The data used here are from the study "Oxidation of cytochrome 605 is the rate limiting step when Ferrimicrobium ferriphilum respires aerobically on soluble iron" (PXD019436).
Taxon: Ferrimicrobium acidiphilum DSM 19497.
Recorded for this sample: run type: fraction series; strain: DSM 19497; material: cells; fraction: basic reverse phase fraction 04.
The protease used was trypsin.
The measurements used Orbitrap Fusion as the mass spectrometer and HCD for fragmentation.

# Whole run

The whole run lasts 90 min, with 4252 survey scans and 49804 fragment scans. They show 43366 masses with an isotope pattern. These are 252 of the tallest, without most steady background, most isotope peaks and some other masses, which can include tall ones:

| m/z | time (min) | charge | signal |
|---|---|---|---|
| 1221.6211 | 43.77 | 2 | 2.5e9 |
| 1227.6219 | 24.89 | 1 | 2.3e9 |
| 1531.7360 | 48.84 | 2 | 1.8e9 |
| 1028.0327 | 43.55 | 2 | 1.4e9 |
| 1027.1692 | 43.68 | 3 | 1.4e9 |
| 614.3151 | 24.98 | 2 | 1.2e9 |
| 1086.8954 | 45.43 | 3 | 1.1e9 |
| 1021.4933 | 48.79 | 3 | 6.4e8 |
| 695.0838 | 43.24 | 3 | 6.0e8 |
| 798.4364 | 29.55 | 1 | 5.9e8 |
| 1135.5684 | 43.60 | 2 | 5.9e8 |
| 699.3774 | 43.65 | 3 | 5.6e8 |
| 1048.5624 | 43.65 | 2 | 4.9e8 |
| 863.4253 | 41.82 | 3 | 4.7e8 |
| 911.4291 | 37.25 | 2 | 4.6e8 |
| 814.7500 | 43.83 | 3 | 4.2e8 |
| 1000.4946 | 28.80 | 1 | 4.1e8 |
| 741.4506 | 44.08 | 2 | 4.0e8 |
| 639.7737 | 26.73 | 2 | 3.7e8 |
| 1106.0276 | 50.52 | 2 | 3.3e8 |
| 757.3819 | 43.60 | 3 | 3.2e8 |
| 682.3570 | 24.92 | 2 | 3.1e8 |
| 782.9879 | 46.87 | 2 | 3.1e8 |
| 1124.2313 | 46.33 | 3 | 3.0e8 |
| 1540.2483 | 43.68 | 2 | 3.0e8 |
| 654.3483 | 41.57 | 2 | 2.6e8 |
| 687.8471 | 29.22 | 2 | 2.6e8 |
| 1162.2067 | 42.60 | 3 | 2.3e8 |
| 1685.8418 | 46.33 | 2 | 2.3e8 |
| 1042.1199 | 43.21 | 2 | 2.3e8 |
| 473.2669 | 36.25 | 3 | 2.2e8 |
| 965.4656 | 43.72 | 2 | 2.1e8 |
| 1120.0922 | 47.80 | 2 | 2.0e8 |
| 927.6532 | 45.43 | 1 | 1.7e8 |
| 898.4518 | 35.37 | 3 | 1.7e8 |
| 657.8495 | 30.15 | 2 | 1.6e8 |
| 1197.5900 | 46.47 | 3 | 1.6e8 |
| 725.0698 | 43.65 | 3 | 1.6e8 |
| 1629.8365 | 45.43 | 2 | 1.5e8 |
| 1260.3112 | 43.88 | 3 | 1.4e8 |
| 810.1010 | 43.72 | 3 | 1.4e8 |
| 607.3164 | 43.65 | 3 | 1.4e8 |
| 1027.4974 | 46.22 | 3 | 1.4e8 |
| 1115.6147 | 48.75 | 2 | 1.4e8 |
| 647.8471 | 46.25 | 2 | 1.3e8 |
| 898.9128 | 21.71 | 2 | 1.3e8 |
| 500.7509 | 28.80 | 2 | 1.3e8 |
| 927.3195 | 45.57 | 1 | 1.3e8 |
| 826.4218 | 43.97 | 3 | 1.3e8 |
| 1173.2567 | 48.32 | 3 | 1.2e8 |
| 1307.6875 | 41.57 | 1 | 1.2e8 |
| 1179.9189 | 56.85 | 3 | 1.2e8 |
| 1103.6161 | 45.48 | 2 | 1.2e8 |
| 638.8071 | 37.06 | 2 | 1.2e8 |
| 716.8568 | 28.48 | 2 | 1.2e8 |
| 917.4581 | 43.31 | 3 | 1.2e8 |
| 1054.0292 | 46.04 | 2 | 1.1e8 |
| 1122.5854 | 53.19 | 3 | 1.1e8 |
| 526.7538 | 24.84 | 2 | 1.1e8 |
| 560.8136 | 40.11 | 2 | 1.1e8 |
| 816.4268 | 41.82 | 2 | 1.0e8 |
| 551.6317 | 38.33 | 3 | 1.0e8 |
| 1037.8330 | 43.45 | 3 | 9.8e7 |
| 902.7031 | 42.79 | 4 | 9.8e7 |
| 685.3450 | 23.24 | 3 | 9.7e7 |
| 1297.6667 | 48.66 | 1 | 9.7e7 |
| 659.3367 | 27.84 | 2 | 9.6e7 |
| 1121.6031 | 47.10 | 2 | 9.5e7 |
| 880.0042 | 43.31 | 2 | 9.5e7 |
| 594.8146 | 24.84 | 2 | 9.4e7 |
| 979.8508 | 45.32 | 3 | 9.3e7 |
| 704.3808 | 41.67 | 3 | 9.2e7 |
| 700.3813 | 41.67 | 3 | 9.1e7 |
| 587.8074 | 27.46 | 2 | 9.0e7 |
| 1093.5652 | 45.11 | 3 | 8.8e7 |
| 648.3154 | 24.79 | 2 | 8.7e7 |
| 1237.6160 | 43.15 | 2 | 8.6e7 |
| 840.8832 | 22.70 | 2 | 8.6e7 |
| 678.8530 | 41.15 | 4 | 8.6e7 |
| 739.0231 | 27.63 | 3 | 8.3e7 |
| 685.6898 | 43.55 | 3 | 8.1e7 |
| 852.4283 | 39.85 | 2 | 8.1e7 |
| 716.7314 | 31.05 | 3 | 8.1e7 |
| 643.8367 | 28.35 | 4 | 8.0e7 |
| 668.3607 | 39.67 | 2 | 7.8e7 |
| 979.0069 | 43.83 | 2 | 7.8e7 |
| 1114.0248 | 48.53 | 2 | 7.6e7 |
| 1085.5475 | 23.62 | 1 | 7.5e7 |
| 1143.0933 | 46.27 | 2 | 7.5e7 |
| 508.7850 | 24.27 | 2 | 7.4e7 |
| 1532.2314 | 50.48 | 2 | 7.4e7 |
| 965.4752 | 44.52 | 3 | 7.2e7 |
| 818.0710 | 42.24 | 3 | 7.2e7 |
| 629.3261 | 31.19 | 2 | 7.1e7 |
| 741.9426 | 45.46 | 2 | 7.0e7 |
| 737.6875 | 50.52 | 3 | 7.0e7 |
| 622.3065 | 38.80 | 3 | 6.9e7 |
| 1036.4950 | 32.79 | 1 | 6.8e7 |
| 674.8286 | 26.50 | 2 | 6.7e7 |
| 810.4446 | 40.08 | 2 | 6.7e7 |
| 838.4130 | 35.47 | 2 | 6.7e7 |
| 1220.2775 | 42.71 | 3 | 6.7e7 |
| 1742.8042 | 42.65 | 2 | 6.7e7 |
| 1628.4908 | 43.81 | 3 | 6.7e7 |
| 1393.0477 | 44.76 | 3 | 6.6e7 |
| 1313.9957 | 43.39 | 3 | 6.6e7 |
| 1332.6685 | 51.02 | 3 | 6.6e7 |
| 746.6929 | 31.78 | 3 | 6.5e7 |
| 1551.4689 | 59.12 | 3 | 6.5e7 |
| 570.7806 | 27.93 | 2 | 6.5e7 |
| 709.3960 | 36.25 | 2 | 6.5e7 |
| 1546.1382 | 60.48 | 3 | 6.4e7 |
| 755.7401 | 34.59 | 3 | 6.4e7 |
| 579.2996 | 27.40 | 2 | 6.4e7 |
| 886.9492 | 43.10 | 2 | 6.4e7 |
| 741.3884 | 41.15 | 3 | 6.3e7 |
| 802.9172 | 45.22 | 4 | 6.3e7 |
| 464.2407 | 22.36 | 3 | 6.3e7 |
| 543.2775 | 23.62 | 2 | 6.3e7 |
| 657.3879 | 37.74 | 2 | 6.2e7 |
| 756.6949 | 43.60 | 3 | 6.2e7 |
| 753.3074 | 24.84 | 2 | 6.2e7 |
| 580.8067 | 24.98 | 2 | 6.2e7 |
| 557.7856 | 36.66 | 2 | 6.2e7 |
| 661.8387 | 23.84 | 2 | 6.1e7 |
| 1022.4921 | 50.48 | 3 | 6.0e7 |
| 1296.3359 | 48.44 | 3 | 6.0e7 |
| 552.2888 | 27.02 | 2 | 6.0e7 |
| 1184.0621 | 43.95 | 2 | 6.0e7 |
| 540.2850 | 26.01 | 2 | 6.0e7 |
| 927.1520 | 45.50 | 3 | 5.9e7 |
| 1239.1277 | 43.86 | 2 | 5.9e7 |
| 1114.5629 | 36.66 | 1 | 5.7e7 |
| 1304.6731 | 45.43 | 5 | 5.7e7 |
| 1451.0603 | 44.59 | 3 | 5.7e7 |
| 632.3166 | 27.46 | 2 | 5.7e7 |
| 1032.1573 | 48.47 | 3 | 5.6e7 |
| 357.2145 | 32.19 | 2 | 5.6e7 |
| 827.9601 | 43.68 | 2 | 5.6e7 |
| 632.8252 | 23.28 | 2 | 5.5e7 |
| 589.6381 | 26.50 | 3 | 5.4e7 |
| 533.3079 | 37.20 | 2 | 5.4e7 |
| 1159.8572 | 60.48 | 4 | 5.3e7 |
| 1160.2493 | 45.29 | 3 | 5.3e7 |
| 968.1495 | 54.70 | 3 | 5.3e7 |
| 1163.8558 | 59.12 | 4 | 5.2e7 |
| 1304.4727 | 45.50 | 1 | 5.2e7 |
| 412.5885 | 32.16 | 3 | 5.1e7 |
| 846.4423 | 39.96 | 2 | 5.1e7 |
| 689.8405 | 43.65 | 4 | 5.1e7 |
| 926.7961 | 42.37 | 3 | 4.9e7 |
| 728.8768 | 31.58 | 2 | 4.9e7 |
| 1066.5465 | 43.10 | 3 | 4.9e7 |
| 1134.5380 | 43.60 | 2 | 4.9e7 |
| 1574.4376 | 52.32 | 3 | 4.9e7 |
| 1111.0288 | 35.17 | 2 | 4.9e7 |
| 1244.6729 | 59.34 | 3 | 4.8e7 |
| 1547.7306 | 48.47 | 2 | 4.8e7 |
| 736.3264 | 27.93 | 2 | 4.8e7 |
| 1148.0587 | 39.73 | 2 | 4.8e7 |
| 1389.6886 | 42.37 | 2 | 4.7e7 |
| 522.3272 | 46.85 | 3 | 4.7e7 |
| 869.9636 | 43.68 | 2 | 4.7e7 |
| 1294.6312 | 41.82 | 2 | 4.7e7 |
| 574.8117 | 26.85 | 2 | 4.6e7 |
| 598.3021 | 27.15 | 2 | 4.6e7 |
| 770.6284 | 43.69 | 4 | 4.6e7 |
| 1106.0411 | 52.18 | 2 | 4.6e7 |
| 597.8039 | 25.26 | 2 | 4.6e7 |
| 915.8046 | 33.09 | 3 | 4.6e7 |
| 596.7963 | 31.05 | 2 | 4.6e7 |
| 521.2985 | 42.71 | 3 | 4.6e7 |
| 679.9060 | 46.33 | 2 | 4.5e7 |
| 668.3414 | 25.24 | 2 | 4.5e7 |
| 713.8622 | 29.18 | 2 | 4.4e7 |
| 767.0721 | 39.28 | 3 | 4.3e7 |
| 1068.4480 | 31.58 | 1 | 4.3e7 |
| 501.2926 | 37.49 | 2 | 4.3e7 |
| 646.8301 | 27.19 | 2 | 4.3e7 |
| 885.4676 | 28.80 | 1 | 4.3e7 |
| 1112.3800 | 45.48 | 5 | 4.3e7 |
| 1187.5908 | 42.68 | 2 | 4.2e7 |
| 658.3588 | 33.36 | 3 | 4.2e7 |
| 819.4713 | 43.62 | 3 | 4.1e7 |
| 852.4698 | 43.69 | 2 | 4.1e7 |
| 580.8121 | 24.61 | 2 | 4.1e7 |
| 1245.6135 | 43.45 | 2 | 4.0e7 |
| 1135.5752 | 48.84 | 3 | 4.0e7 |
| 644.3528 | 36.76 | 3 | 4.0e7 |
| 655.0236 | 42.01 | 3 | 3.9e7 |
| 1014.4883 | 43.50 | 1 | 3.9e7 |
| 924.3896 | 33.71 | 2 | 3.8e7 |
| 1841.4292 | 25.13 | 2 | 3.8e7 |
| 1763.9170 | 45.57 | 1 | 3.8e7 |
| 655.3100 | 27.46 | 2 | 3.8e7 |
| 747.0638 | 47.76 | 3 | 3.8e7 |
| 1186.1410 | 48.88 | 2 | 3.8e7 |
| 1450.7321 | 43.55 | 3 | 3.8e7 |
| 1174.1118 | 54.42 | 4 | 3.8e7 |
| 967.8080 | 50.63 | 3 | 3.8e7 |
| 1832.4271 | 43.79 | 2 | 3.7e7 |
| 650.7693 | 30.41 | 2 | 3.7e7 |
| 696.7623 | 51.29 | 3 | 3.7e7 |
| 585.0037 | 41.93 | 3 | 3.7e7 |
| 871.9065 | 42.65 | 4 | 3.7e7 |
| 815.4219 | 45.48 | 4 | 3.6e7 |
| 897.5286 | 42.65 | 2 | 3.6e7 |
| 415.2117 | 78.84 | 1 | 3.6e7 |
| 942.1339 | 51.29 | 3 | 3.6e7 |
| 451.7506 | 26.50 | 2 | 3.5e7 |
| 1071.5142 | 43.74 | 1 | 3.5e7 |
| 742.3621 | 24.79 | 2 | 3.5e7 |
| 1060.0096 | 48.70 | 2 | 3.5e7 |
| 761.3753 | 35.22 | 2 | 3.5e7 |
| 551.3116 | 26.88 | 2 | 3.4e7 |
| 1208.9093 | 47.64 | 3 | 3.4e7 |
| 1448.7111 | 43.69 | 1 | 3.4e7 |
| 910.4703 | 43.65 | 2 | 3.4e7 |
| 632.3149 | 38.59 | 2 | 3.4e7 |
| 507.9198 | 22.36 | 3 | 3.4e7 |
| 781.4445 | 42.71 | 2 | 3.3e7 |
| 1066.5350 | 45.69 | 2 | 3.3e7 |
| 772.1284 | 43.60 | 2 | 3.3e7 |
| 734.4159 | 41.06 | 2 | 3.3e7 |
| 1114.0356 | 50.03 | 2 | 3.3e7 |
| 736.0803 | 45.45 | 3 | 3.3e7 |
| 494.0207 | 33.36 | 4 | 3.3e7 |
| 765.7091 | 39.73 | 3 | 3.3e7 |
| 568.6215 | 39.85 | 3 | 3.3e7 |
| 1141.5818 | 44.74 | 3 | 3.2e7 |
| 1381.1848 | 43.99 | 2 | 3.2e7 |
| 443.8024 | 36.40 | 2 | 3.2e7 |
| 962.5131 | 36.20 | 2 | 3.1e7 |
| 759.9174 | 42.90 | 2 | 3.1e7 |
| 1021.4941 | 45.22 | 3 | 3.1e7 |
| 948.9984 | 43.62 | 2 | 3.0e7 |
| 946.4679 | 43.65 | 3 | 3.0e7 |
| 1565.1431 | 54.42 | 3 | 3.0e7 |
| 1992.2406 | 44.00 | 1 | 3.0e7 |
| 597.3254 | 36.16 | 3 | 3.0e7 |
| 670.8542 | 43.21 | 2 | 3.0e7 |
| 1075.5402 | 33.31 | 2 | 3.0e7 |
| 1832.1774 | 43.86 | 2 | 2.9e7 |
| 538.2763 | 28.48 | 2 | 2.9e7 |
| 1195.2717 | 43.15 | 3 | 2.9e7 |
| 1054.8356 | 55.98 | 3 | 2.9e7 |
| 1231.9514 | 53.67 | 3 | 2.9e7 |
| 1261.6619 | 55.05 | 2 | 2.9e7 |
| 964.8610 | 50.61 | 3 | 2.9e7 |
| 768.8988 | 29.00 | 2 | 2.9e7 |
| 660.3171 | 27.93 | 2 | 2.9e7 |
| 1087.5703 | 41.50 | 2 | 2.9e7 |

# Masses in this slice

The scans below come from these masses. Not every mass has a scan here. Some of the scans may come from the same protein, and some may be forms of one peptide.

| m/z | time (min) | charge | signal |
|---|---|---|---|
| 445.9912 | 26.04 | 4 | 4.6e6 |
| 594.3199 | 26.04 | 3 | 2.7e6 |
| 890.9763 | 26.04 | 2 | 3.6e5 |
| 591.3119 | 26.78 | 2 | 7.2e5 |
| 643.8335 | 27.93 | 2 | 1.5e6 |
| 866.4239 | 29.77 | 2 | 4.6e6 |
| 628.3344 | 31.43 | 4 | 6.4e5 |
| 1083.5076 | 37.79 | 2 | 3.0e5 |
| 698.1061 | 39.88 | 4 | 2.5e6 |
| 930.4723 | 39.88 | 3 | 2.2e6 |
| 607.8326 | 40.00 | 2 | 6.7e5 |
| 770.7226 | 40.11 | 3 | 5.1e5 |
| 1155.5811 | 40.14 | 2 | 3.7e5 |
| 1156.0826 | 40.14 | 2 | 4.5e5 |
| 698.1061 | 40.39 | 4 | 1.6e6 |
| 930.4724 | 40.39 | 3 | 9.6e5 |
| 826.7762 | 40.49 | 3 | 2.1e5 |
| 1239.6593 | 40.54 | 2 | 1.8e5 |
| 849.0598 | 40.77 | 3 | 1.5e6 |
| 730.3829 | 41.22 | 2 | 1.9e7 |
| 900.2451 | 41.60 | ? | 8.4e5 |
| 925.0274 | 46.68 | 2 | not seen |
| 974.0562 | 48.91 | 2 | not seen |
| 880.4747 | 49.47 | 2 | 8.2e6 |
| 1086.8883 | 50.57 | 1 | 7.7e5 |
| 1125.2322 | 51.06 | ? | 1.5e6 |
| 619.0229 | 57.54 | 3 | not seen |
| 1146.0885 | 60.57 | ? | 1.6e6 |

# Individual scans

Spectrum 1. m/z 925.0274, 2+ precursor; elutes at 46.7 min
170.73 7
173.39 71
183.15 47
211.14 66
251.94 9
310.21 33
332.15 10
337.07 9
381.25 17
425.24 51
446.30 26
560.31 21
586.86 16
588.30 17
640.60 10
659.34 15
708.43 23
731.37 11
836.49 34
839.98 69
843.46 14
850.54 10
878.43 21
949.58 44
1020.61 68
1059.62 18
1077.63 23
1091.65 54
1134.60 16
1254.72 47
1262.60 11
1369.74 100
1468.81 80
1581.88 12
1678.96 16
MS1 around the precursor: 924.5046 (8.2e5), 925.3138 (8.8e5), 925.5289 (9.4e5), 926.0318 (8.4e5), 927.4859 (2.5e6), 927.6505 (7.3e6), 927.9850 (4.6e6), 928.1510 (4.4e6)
First choice: AVPLVN[Deamidated]YAALQYVSVLK
Reliability: 99%
Ions assigned: y4 446.30; y6 708.43; y7 836.49; y8 949.58; y9 1020.61; y10 1091.65; y11 1254.72; y12 1369.74; y13 1468.81; y14 1581.88; y15 1678.96; y15++ 839.98; b4 381.25; int PL-CO 183.15; int PL 211.14; int VPL 310.21; int PLVN[Deamidated] 425.24; int PLVN[Deamidated]Y 588.30; int PLVN[Deamidated]YA 659.34

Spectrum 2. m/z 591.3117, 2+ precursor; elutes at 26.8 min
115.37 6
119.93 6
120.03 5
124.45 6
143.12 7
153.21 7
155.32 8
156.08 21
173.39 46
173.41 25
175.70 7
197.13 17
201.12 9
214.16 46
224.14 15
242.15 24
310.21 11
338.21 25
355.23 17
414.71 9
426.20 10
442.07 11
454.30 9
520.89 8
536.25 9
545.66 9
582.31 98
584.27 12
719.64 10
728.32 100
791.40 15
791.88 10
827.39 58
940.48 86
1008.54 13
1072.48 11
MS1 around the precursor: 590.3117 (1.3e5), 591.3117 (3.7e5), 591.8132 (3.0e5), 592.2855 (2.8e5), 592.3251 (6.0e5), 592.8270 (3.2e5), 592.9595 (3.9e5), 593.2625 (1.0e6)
First choice: QILVGSEAEVH
Reliability: 99%
Ions assigned: y1 156.08; y5 584.27; y7 728.32; y8 827.39; y9 940.48; b2 242.15; b3 355.23; b4 454.30; b2-H2O 224.14; b3-NH3 338.21; b10-H2O 1008.54; a2 214.16; prec-H2O++ 582.31

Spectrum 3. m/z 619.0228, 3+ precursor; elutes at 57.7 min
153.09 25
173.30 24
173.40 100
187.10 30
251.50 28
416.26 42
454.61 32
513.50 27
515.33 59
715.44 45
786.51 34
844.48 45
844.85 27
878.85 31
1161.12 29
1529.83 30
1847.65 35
First choice: TIEVALEGVVETVVALGR
Reliability: 60%
Competing matches: anything else [40%]
Ions assigned: y4 416.26; y5 515.33; y7 715.44; y8 844.48

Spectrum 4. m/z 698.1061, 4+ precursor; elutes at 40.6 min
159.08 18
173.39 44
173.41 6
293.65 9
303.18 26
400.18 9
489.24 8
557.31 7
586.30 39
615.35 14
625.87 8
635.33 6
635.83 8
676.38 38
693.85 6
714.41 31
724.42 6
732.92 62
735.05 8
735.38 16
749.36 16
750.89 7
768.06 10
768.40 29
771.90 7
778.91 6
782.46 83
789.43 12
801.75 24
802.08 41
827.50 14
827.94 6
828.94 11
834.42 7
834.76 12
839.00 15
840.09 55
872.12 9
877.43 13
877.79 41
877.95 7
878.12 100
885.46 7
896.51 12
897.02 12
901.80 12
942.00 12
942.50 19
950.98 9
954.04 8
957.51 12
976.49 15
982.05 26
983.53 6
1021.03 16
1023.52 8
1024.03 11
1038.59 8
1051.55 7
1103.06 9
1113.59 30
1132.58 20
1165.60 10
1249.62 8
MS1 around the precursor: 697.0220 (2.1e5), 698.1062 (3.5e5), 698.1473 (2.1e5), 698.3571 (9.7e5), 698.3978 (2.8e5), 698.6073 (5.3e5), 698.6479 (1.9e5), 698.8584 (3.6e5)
First choice: SALDTVFRPLAN[Deamidated]AYHGVVQYPADQR
Reliability: 80%
Competing matches: anything else [20%]
Ions assigned: y2 303.18; y4 489.24; y5 586.30; y5++ 293.65; y6 749.36; y7 877.43; y8 976.49; y10 1132.58; y11++ 635.33; y19+++ 735.05; y20+++ 768.06; y21+++ 801.75; y22+++ 840.09; y23+++ 877.79; b2 159.08; b19++ 1021.03; b20+++ 735.38; prec-NH3++++ 693.85; y11++ isotope 635.83; y21+++ isotope 802.08; y23+++ isotope 878.12

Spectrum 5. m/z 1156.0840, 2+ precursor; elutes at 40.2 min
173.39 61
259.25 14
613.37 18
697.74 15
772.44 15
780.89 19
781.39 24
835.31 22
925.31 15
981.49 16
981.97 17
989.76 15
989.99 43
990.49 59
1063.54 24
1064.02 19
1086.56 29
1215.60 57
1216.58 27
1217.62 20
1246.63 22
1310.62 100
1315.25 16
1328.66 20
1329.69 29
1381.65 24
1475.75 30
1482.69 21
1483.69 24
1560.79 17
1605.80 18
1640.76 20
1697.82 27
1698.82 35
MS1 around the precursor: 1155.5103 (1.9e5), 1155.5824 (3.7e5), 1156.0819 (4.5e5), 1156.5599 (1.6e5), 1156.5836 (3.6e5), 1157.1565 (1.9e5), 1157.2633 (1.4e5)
First choice: ALFPLAGSATAPFNSQNTM[Oxidation]LSR via the M+1 peak
Reliability: 85%
Competing matches: anything else [15%]
Ions assigned: y11 1310.62; y12 1381.65; y13 1482.69; y15 1640.76; y16 1697.82; y19++ 989.99; y20++ 1063.54; b6 613.37; y19-NH3++ 981.49; y19++ isotope 990.49; y13 isotope 1483.69; y16 isotope 1698.82

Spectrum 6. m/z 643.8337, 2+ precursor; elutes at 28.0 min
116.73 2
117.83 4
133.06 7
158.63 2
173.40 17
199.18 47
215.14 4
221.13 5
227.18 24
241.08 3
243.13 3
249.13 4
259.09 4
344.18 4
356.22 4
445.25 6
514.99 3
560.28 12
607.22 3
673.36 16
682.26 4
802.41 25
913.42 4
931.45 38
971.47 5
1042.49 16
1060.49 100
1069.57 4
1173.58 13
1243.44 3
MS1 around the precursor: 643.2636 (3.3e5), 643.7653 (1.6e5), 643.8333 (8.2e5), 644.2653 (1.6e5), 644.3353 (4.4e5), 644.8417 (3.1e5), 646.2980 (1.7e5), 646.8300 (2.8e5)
First choice: IIEEELDRAGAA
Reliability: 99%
Ions assigned: y5 445.25; y6 560.28; y7 673.36; y8 802.41; y9 931.45; y10 1060.49; y11 1173.58; b2 227.18; b3 356.22; y10-H2O 1042.49; a2 199.18; int IE-CO 215.14; int EE-H2O 241.08; int IE 243.13; int EE 259.09

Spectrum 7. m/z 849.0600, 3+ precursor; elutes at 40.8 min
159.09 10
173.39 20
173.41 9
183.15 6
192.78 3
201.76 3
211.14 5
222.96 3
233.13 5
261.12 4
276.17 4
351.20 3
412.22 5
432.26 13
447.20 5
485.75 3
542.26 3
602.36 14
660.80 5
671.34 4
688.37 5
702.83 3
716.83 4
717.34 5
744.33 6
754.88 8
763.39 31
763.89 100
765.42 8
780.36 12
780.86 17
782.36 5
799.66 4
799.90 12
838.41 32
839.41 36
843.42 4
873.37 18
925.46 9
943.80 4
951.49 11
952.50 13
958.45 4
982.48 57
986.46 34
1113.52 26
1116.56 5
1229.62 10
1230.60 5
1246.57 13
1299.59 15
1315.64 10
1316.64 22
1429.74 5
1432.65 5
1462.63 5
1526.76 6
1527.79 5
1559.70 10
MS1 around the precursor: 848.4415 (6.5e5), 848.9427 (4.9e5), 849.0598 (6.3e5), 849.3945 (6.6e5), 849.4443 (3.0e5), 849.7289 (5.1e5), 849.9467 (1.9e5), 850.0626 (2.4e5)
First choice: FHSVSGEELPYWMGC[Carbamidomethyl]YGIGVTR
Reliability: 99%
Ions assigned: y2 276.17; y4 432.26; y6 602.36; y7 765.42; y8 925.46; y9 982.48; y10 1113.52; y11 1299.59; y13 1559.70; y13++ 780.36; b7 744.33; b8 873.37; b9 986.46; b10++ 542.26; b11 1246.57; b12 1432.65; b12++ 716.83; b13++ 782.36; int PYW 447.20; imm W 159.09; y13++ isotope 780.86

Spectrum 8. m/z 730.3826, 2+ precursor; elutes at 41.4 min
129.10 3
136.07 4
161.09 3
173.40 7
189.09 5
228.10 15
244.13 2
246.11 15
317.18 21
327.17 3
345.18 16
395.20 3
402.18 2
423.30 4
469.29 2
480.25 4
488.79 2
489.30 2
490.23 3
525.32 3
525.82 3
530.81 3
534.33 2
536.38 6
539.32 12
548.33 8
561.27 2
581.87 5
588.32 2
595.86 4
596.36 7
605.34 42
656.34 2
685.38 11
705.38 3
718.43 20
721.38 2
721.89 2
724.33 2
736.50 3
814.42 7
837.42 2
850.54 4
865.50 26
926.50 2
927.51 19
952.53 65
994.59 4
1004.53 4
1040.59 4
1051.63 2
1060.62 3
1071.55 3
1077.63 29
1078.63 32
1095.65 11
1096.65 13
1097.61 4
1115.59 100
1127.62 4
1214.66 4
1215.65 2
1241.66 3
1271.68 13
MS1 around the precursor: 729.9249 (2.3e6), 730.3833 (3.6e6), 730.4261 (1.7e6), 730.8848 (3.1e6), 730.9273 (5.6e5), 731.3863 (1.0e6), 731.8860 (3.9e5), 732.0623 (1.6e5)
First choice: TSGVYSFLPLGYR
Reliability: 99%
Ions assigned: y3 395.20; y5 605.34; y6 718.43; y7 865.50; y8 952.53; y9 1115.59; y10 1214.66; y11 1271.68; b2 189.09; b3 246.11; b4 345.18; y5-NH3 588.32; b3-H2O 228.10; b4-H2O 327.17; b5-H2O 490.23; b7-H2O 724.33; b8-H2O 837.42; a2 161.09; a4 317.18; prec-H2O++ 721.38; int SGV 244.13; imm Y 136.07; prec-H2O++ isotope 721.89

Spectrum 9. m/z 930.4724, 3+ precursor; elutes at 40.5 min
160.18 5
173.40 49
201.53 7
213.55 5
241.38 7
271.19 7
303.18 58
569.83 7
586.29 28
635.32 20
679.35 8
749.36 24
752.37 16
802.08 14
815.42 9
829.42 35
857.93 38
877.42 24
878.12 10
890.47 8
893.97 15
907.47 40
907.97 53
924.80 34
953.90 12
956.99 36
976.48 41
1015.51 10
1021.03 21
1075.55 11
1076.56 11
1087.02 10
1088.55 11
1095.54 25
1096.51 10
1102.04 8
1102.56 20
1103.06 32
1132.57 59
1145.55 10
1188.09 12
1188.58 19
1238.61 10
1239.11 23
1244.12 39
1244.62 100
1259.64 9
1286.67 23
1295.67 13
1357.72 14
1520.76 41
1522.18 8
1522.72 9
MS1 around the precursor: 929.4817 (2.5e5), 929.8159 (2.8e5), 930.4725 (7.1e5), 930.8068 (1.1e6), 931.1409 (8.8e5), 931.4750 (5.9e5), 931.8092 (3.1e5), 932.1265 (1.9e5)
First choice: SALDTVFRPLAN[Deamidated]AYHGVVQYPADQR
Reliability: 95%
Ions assigned: y2 303.18; y5 586.29; y6 749.36; y7 877.42; y8 976.48; y9 1075.55; y10 1132.57; y11++ 635.32; y13++ 752.37; y19++ 1102.04; y22++ 1259.64; b8 890.47; b12 1286.67; b13 1357.72; b13++ 679.35; b14 1520.76; b15++ 829.42; b16++ 857.93; b17++ 907.47; b18++ 956.99; b19++ 1021.03; b20++ 1102.56; b23++ 1244.12; prec-NH3+++ 924.80; b17++ isotope 907.97; b20++ isotope 1103.06; b23++ isotope 1244.62

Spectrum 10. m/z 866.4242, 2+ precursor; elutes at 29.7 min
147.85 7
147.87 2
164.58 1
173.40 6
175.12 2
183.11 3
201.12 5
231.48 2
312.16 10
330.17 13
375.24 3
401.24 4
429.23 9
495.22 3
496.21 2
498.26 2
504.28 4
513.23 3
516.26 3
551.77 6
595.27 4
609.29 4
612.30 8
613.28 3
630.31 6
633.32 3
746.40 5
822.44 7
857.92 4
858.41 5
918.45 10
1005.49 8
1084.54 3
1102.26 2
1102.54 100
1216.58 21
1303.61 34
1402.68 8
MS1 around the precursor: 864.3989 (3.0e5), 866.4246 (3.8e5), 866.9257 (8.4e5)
First choice: VTQ[Deamidated]VSNPSGDLQ[Deamidated]ESIR
Reliability: 99%
Ions assigned: y1 175.12; y3 375.24; y4 504.28; y5 633.32; y6 746.40; y8 918.45; y9 1005.49; y10 1102.54; y10++ 551.77; y11 1216.58; y12 1303.61; y13 1402.68; b2 201.12; b3 330.17; b4 429.23; b5 516.26; b6 630.31; b2-H2O 183.11; b3-H2O 312.16; b5-H2O 498.26; b6-H2O 612.30; b6-NH3 613.28; a4 401.24; prec-NH3++ 857.92; prec-NH3++ isotope 858.41

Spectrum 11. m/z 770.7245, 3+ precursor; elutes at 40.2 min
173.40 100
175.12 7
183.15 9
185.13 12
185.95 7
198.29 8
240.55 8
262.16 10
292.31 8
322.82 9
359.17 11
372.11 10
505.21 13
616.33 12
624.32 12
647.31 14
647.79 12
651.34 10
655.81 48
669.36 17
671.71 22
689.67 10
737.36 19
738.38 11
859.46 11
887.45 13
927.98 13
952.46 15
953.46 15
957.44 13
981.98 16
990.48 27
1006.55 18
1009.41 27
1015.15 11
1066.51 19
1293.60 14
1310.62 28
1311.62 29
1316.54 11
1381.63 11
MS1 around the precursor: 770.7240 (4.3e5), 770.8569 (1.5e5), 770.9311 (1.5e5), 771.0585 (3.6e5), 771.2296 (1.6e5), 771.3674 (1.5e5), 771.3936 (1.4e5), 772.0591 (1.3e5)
First choice: ALFPLAGSATAPFNSQNTM[Oxidation]LSR
Reliability: 90%
Ions assigned: y1 175.12; y2 262.16; y6 737.36; y8 952.46; y11 1310.62; y11++ 655.81; b2 185.13; y11-NH3 1293.60; y11-NH3++ 647.31; int PFN 359.17; y8 isotope 953.46; y11 isotope 1311.62

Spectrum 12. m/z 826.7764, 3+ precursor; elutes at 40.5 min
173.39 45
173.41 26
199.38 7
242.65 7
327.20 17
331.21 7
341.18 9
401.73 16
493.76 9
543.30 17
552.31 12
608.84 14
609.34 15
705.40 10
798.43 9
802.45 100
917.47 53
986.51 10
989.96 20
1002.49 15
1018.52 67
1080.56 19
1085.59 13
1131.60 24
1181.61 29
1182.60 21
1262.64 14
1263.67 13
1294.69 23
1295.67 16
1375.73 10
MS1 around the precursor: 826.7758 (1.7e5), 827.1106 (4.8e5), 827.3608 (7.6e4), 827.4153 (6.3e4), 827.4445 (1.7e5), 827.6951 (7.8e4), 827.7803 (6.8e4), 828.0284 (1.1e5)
First choice: VVQVTSTTSTVLMLTDPSSTVGVR
Reliability: 90%
Ions assigned: y3 331.21; y8 802.45; y8++ 401.73; y9 917.47; y10 1018.52; y11 1131.60; y12 1262.64; y13 1375.73; b3 327.20; y23-NH3++ 1181.61; b8-H2O 798.43; b10-H2O 986.51; b11-H2O 1085.59

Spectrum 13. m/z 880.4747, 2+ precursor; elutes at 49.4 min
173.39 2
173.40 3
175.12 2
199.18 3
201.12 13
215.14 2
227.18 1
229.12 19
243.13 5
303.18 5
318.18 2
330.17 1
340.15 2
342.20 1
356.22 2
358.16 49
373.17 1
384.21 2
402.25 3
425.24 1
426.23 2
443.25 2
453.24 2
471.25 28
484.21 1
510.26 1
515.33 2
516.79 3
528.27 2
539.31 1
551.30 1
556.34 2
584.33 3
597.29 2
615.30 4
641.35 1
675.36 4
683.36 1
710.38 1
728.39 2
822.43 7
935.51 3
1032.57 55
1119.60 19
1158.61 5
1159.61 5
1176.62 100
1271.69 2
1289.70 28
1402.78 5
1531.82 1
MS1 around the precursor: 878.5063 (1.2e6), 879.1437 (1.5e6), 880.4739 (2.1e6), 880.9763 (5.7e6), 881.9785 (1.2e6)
First choice: DLELIGSPIFC[Carbamidomethyl]IVGAR
Reliability: 99%
Ions assigned: y1 175.12; y3 303.18; y4 402.25; y5 515.33; y6 675.36; y7 822.43; y8 935.51; y9 1032.57; y9++ 516.79; y10 1119.60; y11 1176.62; y12 1289.70; y13 1402.78; b2 229.12; b3 358.16; b4 471.25; b5 584.33; b6 641.35; b7 728.39; y10-H2O++ 551.30; y11-H2O 1158.61; y12-H2O 1271.69; b3-H2O 340.15; b4-H2O 453.24; b7-H2O 710.38; a2 201.12; a3 330.17; a4 443.25; a5 556.34; int LI-CO 199.18; int LE-CO 215.14; int LI 227.18; int LE 243.13; int LEL 356.22; y11-H2O isotope 1159.61

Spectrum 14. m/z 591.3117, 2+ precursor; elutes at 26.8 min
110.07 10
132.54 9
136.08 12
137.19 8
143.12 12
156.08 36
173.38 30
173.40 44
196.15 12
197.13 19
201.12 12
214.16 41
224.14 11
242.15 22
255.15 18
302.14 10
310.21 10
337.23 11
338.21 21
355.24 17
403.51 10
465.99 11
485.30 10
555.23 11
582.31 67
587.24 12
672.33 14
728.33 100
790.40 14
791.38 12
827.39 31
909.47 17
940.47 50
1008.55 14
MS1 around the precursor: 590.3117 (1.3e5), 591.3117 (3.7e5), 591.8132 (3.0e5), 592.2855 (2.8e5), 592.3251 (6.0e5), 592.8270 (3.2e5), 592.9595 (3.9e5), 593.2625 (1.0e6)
Same precursor as scan 2 and at about the same time. The peaks in common include scan 2's b2, b3, y1, y7, y8 and y9.
First choice: QILVGSEAEVH
Reliability: 99%
Ions assigned: y1 156.08; y2 255.15; y7 728.33; y8 827.39; y9 940.47; b2 242.15; b3 355.24; b2-H2O 224.14; b3-H2O 337.23; b3-NH3 338.21; b9-H2O 909.47; b10-H2O 1008.55; a2 214.16; prec-H2O++ 582.31; imm H 110.07

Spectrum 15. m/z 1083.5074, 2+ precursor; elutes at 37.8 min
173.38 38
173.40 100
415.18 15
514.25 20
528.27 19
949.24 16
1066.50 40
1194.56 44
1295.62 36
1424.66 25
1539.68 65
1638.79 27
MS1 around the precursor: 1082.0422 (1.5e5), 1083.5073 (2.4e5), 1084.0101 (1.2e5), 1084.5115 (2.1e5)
First choice: LDLGEVDETGASFEENAELK
Reliability: 90%
Ions assigned: y9 1066.50; y11 1194.56; y12 1295.62; y13 1424.66; y14 1539.68; b5 528.27; int DLGE 415.18

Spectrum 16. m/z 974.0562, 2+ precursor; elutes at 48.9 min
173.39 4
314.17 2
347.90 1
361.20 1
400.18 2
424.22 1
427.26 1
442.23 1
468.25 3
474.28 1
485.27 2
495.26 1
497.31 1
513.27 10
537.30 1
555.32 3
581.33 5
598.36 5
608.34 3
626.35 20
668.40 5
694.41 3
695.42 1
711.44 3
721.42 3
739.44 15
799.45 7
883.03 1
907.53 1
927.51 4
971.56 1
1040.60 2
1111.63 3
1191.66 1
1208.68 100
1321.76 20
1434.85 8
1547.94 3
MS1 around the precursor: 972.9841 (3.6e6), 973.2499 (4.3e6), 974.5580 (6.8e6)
First choice: AGAAELLLPALQPVEIWR
Reliability: 99%
Ions assigned: y2 361.20; y3 474.28; y6 799.45; y7 927.51; y8 1040.60; y9 1111.63; y10 1208.68; y11 1321.76; y12 1434.85; y13 1547.94; b5 400.18; b6 513.27; b7 626.35; b8 739.44; b10 907.53; y10-NH3 1191.66; b6-H2O 495.26; b7-H2O 608.34; b8-H2O 721.42; a6 485.27; a7 598.36; a8 711.44; int AEL 314.17; int AELL 427.26

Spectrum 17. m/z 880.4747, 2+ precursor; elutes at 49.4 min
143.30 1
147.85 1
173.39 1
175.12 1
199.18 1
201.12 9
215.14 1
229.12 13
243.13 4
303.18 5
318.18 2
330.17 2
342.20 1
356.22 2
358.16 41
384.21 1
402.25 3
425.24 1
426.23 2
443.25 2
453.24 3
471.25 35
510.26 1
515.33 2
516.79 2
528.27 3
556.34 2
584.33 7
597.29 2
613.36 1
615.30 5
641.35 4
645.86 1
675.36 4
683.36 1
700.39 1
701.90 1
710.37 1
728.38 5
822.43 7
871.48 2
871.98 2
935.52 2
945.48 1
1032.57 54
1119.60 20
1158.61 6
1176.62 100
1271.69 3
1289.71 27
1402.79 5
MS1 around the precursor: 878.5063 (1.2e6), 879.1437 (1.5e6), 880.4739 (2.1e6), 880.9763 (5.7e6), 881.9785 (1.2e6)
The same precursor as scan 13 and at about the same time. Shared peaks include that scan's y7, y8, y9, y9++, y10, y11, y12 and y13.
First choice: DLELIGSPIFC[Carbamidomethyl]IVGAR
Reliability: 99%
Ions assigned: y1 175.12; y3 303.18; y4 402.25; y5 515.33; y6 675.36; y7 822.43; y8 935.52; y9 1032.57; y9++ 516.79; y10 1119.60; y11 1176.62; y12 1289.71; y13 1402.79; y13++ 701.90; b2 229.12; b3 358.16; b4 471.25; b5 584.33; b6 641.35; b7 728.38; y11-H2O 1158.61; y12-H2O 1271.69; b4-H2O 453.24; b7-H2O 710.37; a2 201.12; a3 330.17; a4 443.25; a5 556.34; a6 613.36; a7 700.39; prec-H2O++ 871.48; int LE-CO 215.14; int LE 243.13; int LEL 356.22; prec-H2O++ isotope 871.98

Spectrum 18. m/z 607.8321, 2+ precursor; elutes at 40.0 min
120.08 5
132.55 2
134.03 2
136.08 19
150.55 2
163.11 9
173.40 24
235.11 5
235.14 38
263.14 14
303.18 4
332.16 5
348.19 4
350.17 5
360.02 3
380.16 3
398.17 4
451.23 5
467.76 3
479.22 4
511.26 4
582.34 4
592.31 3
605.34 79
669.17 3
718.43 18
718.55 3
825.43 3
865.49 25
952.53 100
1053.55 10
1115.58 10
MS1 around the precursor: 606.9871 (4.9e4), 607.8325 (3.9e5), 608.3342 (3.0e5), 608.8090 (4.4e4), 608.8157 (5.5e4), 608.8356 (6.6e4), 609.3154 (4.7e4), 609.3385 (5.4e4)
Against scan 8, this peptide measures about 245.10 Da lighter. Recurring here: scan 8's y5, y6, y7, y8 and y9.
First choice: VYSFLPLGYR
Reliability: 99%
Ions assigned: y5 605.34; y5++ 303.18; y6 718.43; y7 865.49; y8 952.53; y9 1115.58; b2 263.14; b3 350.17; y8-H2O++ 467.76; b3-H2O 332.16; b4-H2O 479.22; b5-H2O 592.31; a2 235.14; int SF 235.11; int SFL 348.19; int YSF-H2O 380.16; int YSF 398.17; int YSFL 511.26; imm F 120.08; imm Y 136.08

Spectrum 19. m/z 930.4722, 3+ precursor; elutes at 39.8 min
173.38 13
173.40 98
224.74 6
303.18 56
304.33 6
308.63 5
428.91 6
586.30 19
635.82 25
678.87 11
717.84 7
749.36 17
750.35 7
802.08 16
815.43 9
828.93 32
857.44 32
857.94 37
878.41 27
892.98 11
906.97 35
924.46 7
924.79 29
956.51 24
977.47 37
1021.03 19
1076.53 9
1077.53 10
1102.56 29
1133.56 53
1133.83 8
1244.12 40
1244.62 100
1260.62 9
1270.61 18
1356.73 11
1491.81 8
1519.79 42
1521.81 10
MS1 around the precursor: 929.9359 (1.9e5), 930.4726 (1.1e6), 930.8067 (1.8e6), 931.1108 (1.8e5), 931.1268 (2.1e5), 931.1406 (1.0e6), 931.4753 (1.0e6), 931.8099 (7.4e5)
Same precursor as scan 9. A modification may sit on another residue here, which would move the fragments between the two sites. Shared peaks include that scan's b19++, b20++, b23++, y2, y5 and y6.
First choice: SALDTVFRPLANAYHGVVQ[Deamidated]YPADQR
Reliability: 90%
Ions assigned: y2 303.18; y5 586.30; y6 749.36; y7 878.41; y8 977.47; y9 1076.53; y10 1133.56; y11 1270.61; y11++ 635.82; b13 1356.73; b13++ 678.87; b14 1519.79; b15++ 828.93; b16++ 857.44; b17++ 906.97; b18++ 956.51; b19++ 1021.03; b20++ 1102.56; b23++ 1244.12; prec-H2O+++ 924.46; prec-NH3+++ 924.79; b16++ isotope 857.94; y9 isotope 1077.53; b23++ isotope 1244.62

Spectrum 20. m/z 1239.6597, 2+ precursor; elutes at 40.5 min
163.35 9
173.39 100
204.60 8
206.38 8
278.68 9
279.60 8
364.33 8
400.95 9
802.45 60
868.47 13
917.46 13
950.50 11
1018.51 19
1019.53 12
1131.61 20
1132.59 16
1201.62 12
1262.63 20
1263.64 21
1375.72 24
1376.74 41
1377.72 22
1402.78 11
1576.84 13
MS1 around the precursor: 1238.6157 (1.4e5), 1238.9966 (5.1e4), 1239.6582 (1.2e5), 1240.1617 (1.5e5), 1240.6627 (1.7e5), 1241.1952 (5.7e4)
Same neutral mass as scan 12, at another charge and at about the same time. Shared peaks include that scan's y8, y9, y10, y11, y12 and y13.
First choice: VVQVTSTTSTVLMLTDPSSTVGVR
Reliability: 90%
Ions assigned: y8 802.45; y9 917.46; y10 1018.51; y11 1131.61; y12 1262.63; y13 1375.72; y12 isotope 1263.64

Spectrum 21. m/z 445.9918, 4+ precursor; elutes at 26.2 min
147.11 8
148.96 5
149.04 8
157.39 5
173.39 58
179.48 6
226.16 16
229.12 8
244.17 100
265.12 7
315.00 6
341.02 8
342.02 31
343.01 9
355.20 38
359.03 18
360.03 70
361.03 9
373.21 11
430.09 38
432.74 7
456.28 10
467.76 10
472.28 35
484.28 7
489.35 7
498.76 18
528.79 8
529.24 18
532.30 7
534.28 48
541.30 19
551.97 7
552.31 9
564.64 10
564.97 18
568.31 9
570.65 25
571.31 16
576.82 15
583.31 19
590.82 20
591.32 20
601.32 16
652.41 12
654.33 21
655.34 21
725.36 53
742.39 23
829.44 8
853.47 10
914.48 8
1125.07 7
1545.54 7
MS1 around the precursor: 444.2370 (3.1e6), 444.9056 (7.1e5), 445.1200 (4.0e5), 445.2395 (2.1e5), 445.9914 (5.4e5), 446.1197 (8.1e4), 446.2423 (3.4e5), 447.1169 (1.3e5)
First choice: AGDREPVKVDLEVEPK
Reliability: 99%
Ions assigned: y1 147.11; y2 244.17; y3 373.21; y4 472.28; y5 601.32; y7 829.44; y9++ 528.79; y15+++ 570.65; b5 529.24; b5++ 265.12; b7 725.36; b8 853.47; b10++ 534.28; b11++ 590.82; b12++ 655.34; y2-H2O 226.16; y3-H2O 355.20; y5-H2O 583.31; b9-H2O++ 467.76; int DL 229.12; int KVDL 456.28; int PVKVDL 652.41; b11++ isotope 591.32

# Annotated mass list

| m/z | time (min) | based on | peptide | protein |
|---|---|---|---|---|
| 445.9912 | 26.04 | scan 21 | AGDREPVKVDLEVEPK | proS |
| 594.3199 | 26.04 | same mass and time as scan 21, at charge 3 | AGDREPVKVDLEVEPK | proS |
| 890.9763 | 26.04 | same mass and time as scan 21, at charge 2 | AGDREPVKVDLEVEPK | proS |
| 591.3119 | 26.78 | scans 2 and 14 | QILVGSEAEVH | Uncharacterized protein (A0A0D8FUV0) |
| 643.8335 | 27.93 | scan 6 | IIEEELDRAGAA | proS |
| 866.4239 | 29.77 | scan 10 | VTQ[Deamidated]VSNPSGDLQ[Deamidated]ESIR | mreC |
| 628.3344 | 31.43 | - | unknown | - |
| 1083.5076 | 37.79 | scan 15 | LDLGEVDETGASFEENAELK | dITP/XTP pyrophosphatase (A0A0D8FUX7) |
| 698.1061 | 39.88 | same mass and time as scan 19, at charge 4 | SALDTVFRPLANAYHGVVQ[Deamidated]YPADQR | mreC |
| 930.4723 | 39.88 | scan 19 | SALDTVFRPLANAYHGVVQ[Deamidated]YPADQR | mreC |
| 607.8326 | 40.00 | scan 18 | VYSFLPLGYR | proS |
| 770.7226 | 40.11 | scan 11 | ALFPLAGSATAPFNSQNTM[Oxidation]LSR | Uncharacterized protein (A0A0D8FUV0) |
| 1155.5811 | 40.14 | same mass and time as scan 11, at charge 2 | ALFPLAGSATAPFNSQNTM[Oxidation]LSR | Uncharacterized protein (A0A0D8FUV0) |
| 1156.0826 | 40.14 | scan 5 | ALFPLAGSATAPFNSQNTM[Oxidation]LSR via the M+1 peak | Uncharacterized protein (A0A0D8FUV0) |
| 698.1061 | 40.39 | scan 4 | SALDTVFRPLAN[Deamidated]AYHGVVQYPADQR (uncertain) | mreC, if the peptide is right |
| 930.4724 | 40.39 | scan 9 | SALDTVFRPLAN[Deamidated]AYHGVVQYPADQR | mreC |
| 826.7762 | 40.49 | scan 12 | VVQVTSTTSTVLMLTDPSSTVGVR | mreC |
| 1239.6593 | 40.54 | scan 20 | VVQVTSTTSTVLMLTDPSSTVGVR | mreC |
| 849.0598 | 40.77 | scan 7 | FHSVSGEELPYWMGC[Carbamidomethyl]YGIGVTR | proS |
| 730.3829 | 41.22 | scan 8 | TSGVYSFLPLGYR | proS |
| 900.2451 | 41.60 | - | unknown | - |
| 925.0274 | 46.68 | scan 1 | AVPLVN[Deamidated]YAALQYVSVLK | mreC |
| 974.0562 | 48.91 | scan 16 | AGAAELLLPALQPVEIWR | proS |
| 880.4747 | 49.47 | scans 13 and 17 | DLELIGSPIFC[Carbamidomethyl]IVGAR | proS |
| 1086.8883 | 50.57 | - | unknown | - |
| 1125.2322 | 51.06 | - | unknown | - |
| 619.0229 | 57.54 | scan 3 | TIEVALEGVVETVVALGR (uncertain) | proS, if the peptide is right |
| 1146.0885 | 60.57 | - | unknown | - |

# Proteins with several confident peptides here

- Scans 1, 9, 10, 12, 19 and 20: 4 peptides of Cell shape-determining protein MreC (mreC, A0A0D8FXX3). These scans cover residues 50-74, 160-183 and 238-270 of its 277 residues. Scan 4 may belong here too.
- Scans 2, 5, 11 and 14: 2 peptides of Uncharacterized protein (FEAC_13880, A0A0D8FUV0). These scans cover residues 102-112 and 187-208 of its 305 residues.
- Scans 6, 7, 8, 13, 16, 17, 18 and 21: 7 peptides of Proline--tRNA ligase (proS, A0A0D8FWE4). These scans cover residues 36-48, 56-81, 237-252, 421-442 and 516-531 of its 572 residues. Scan 3 may belong here too.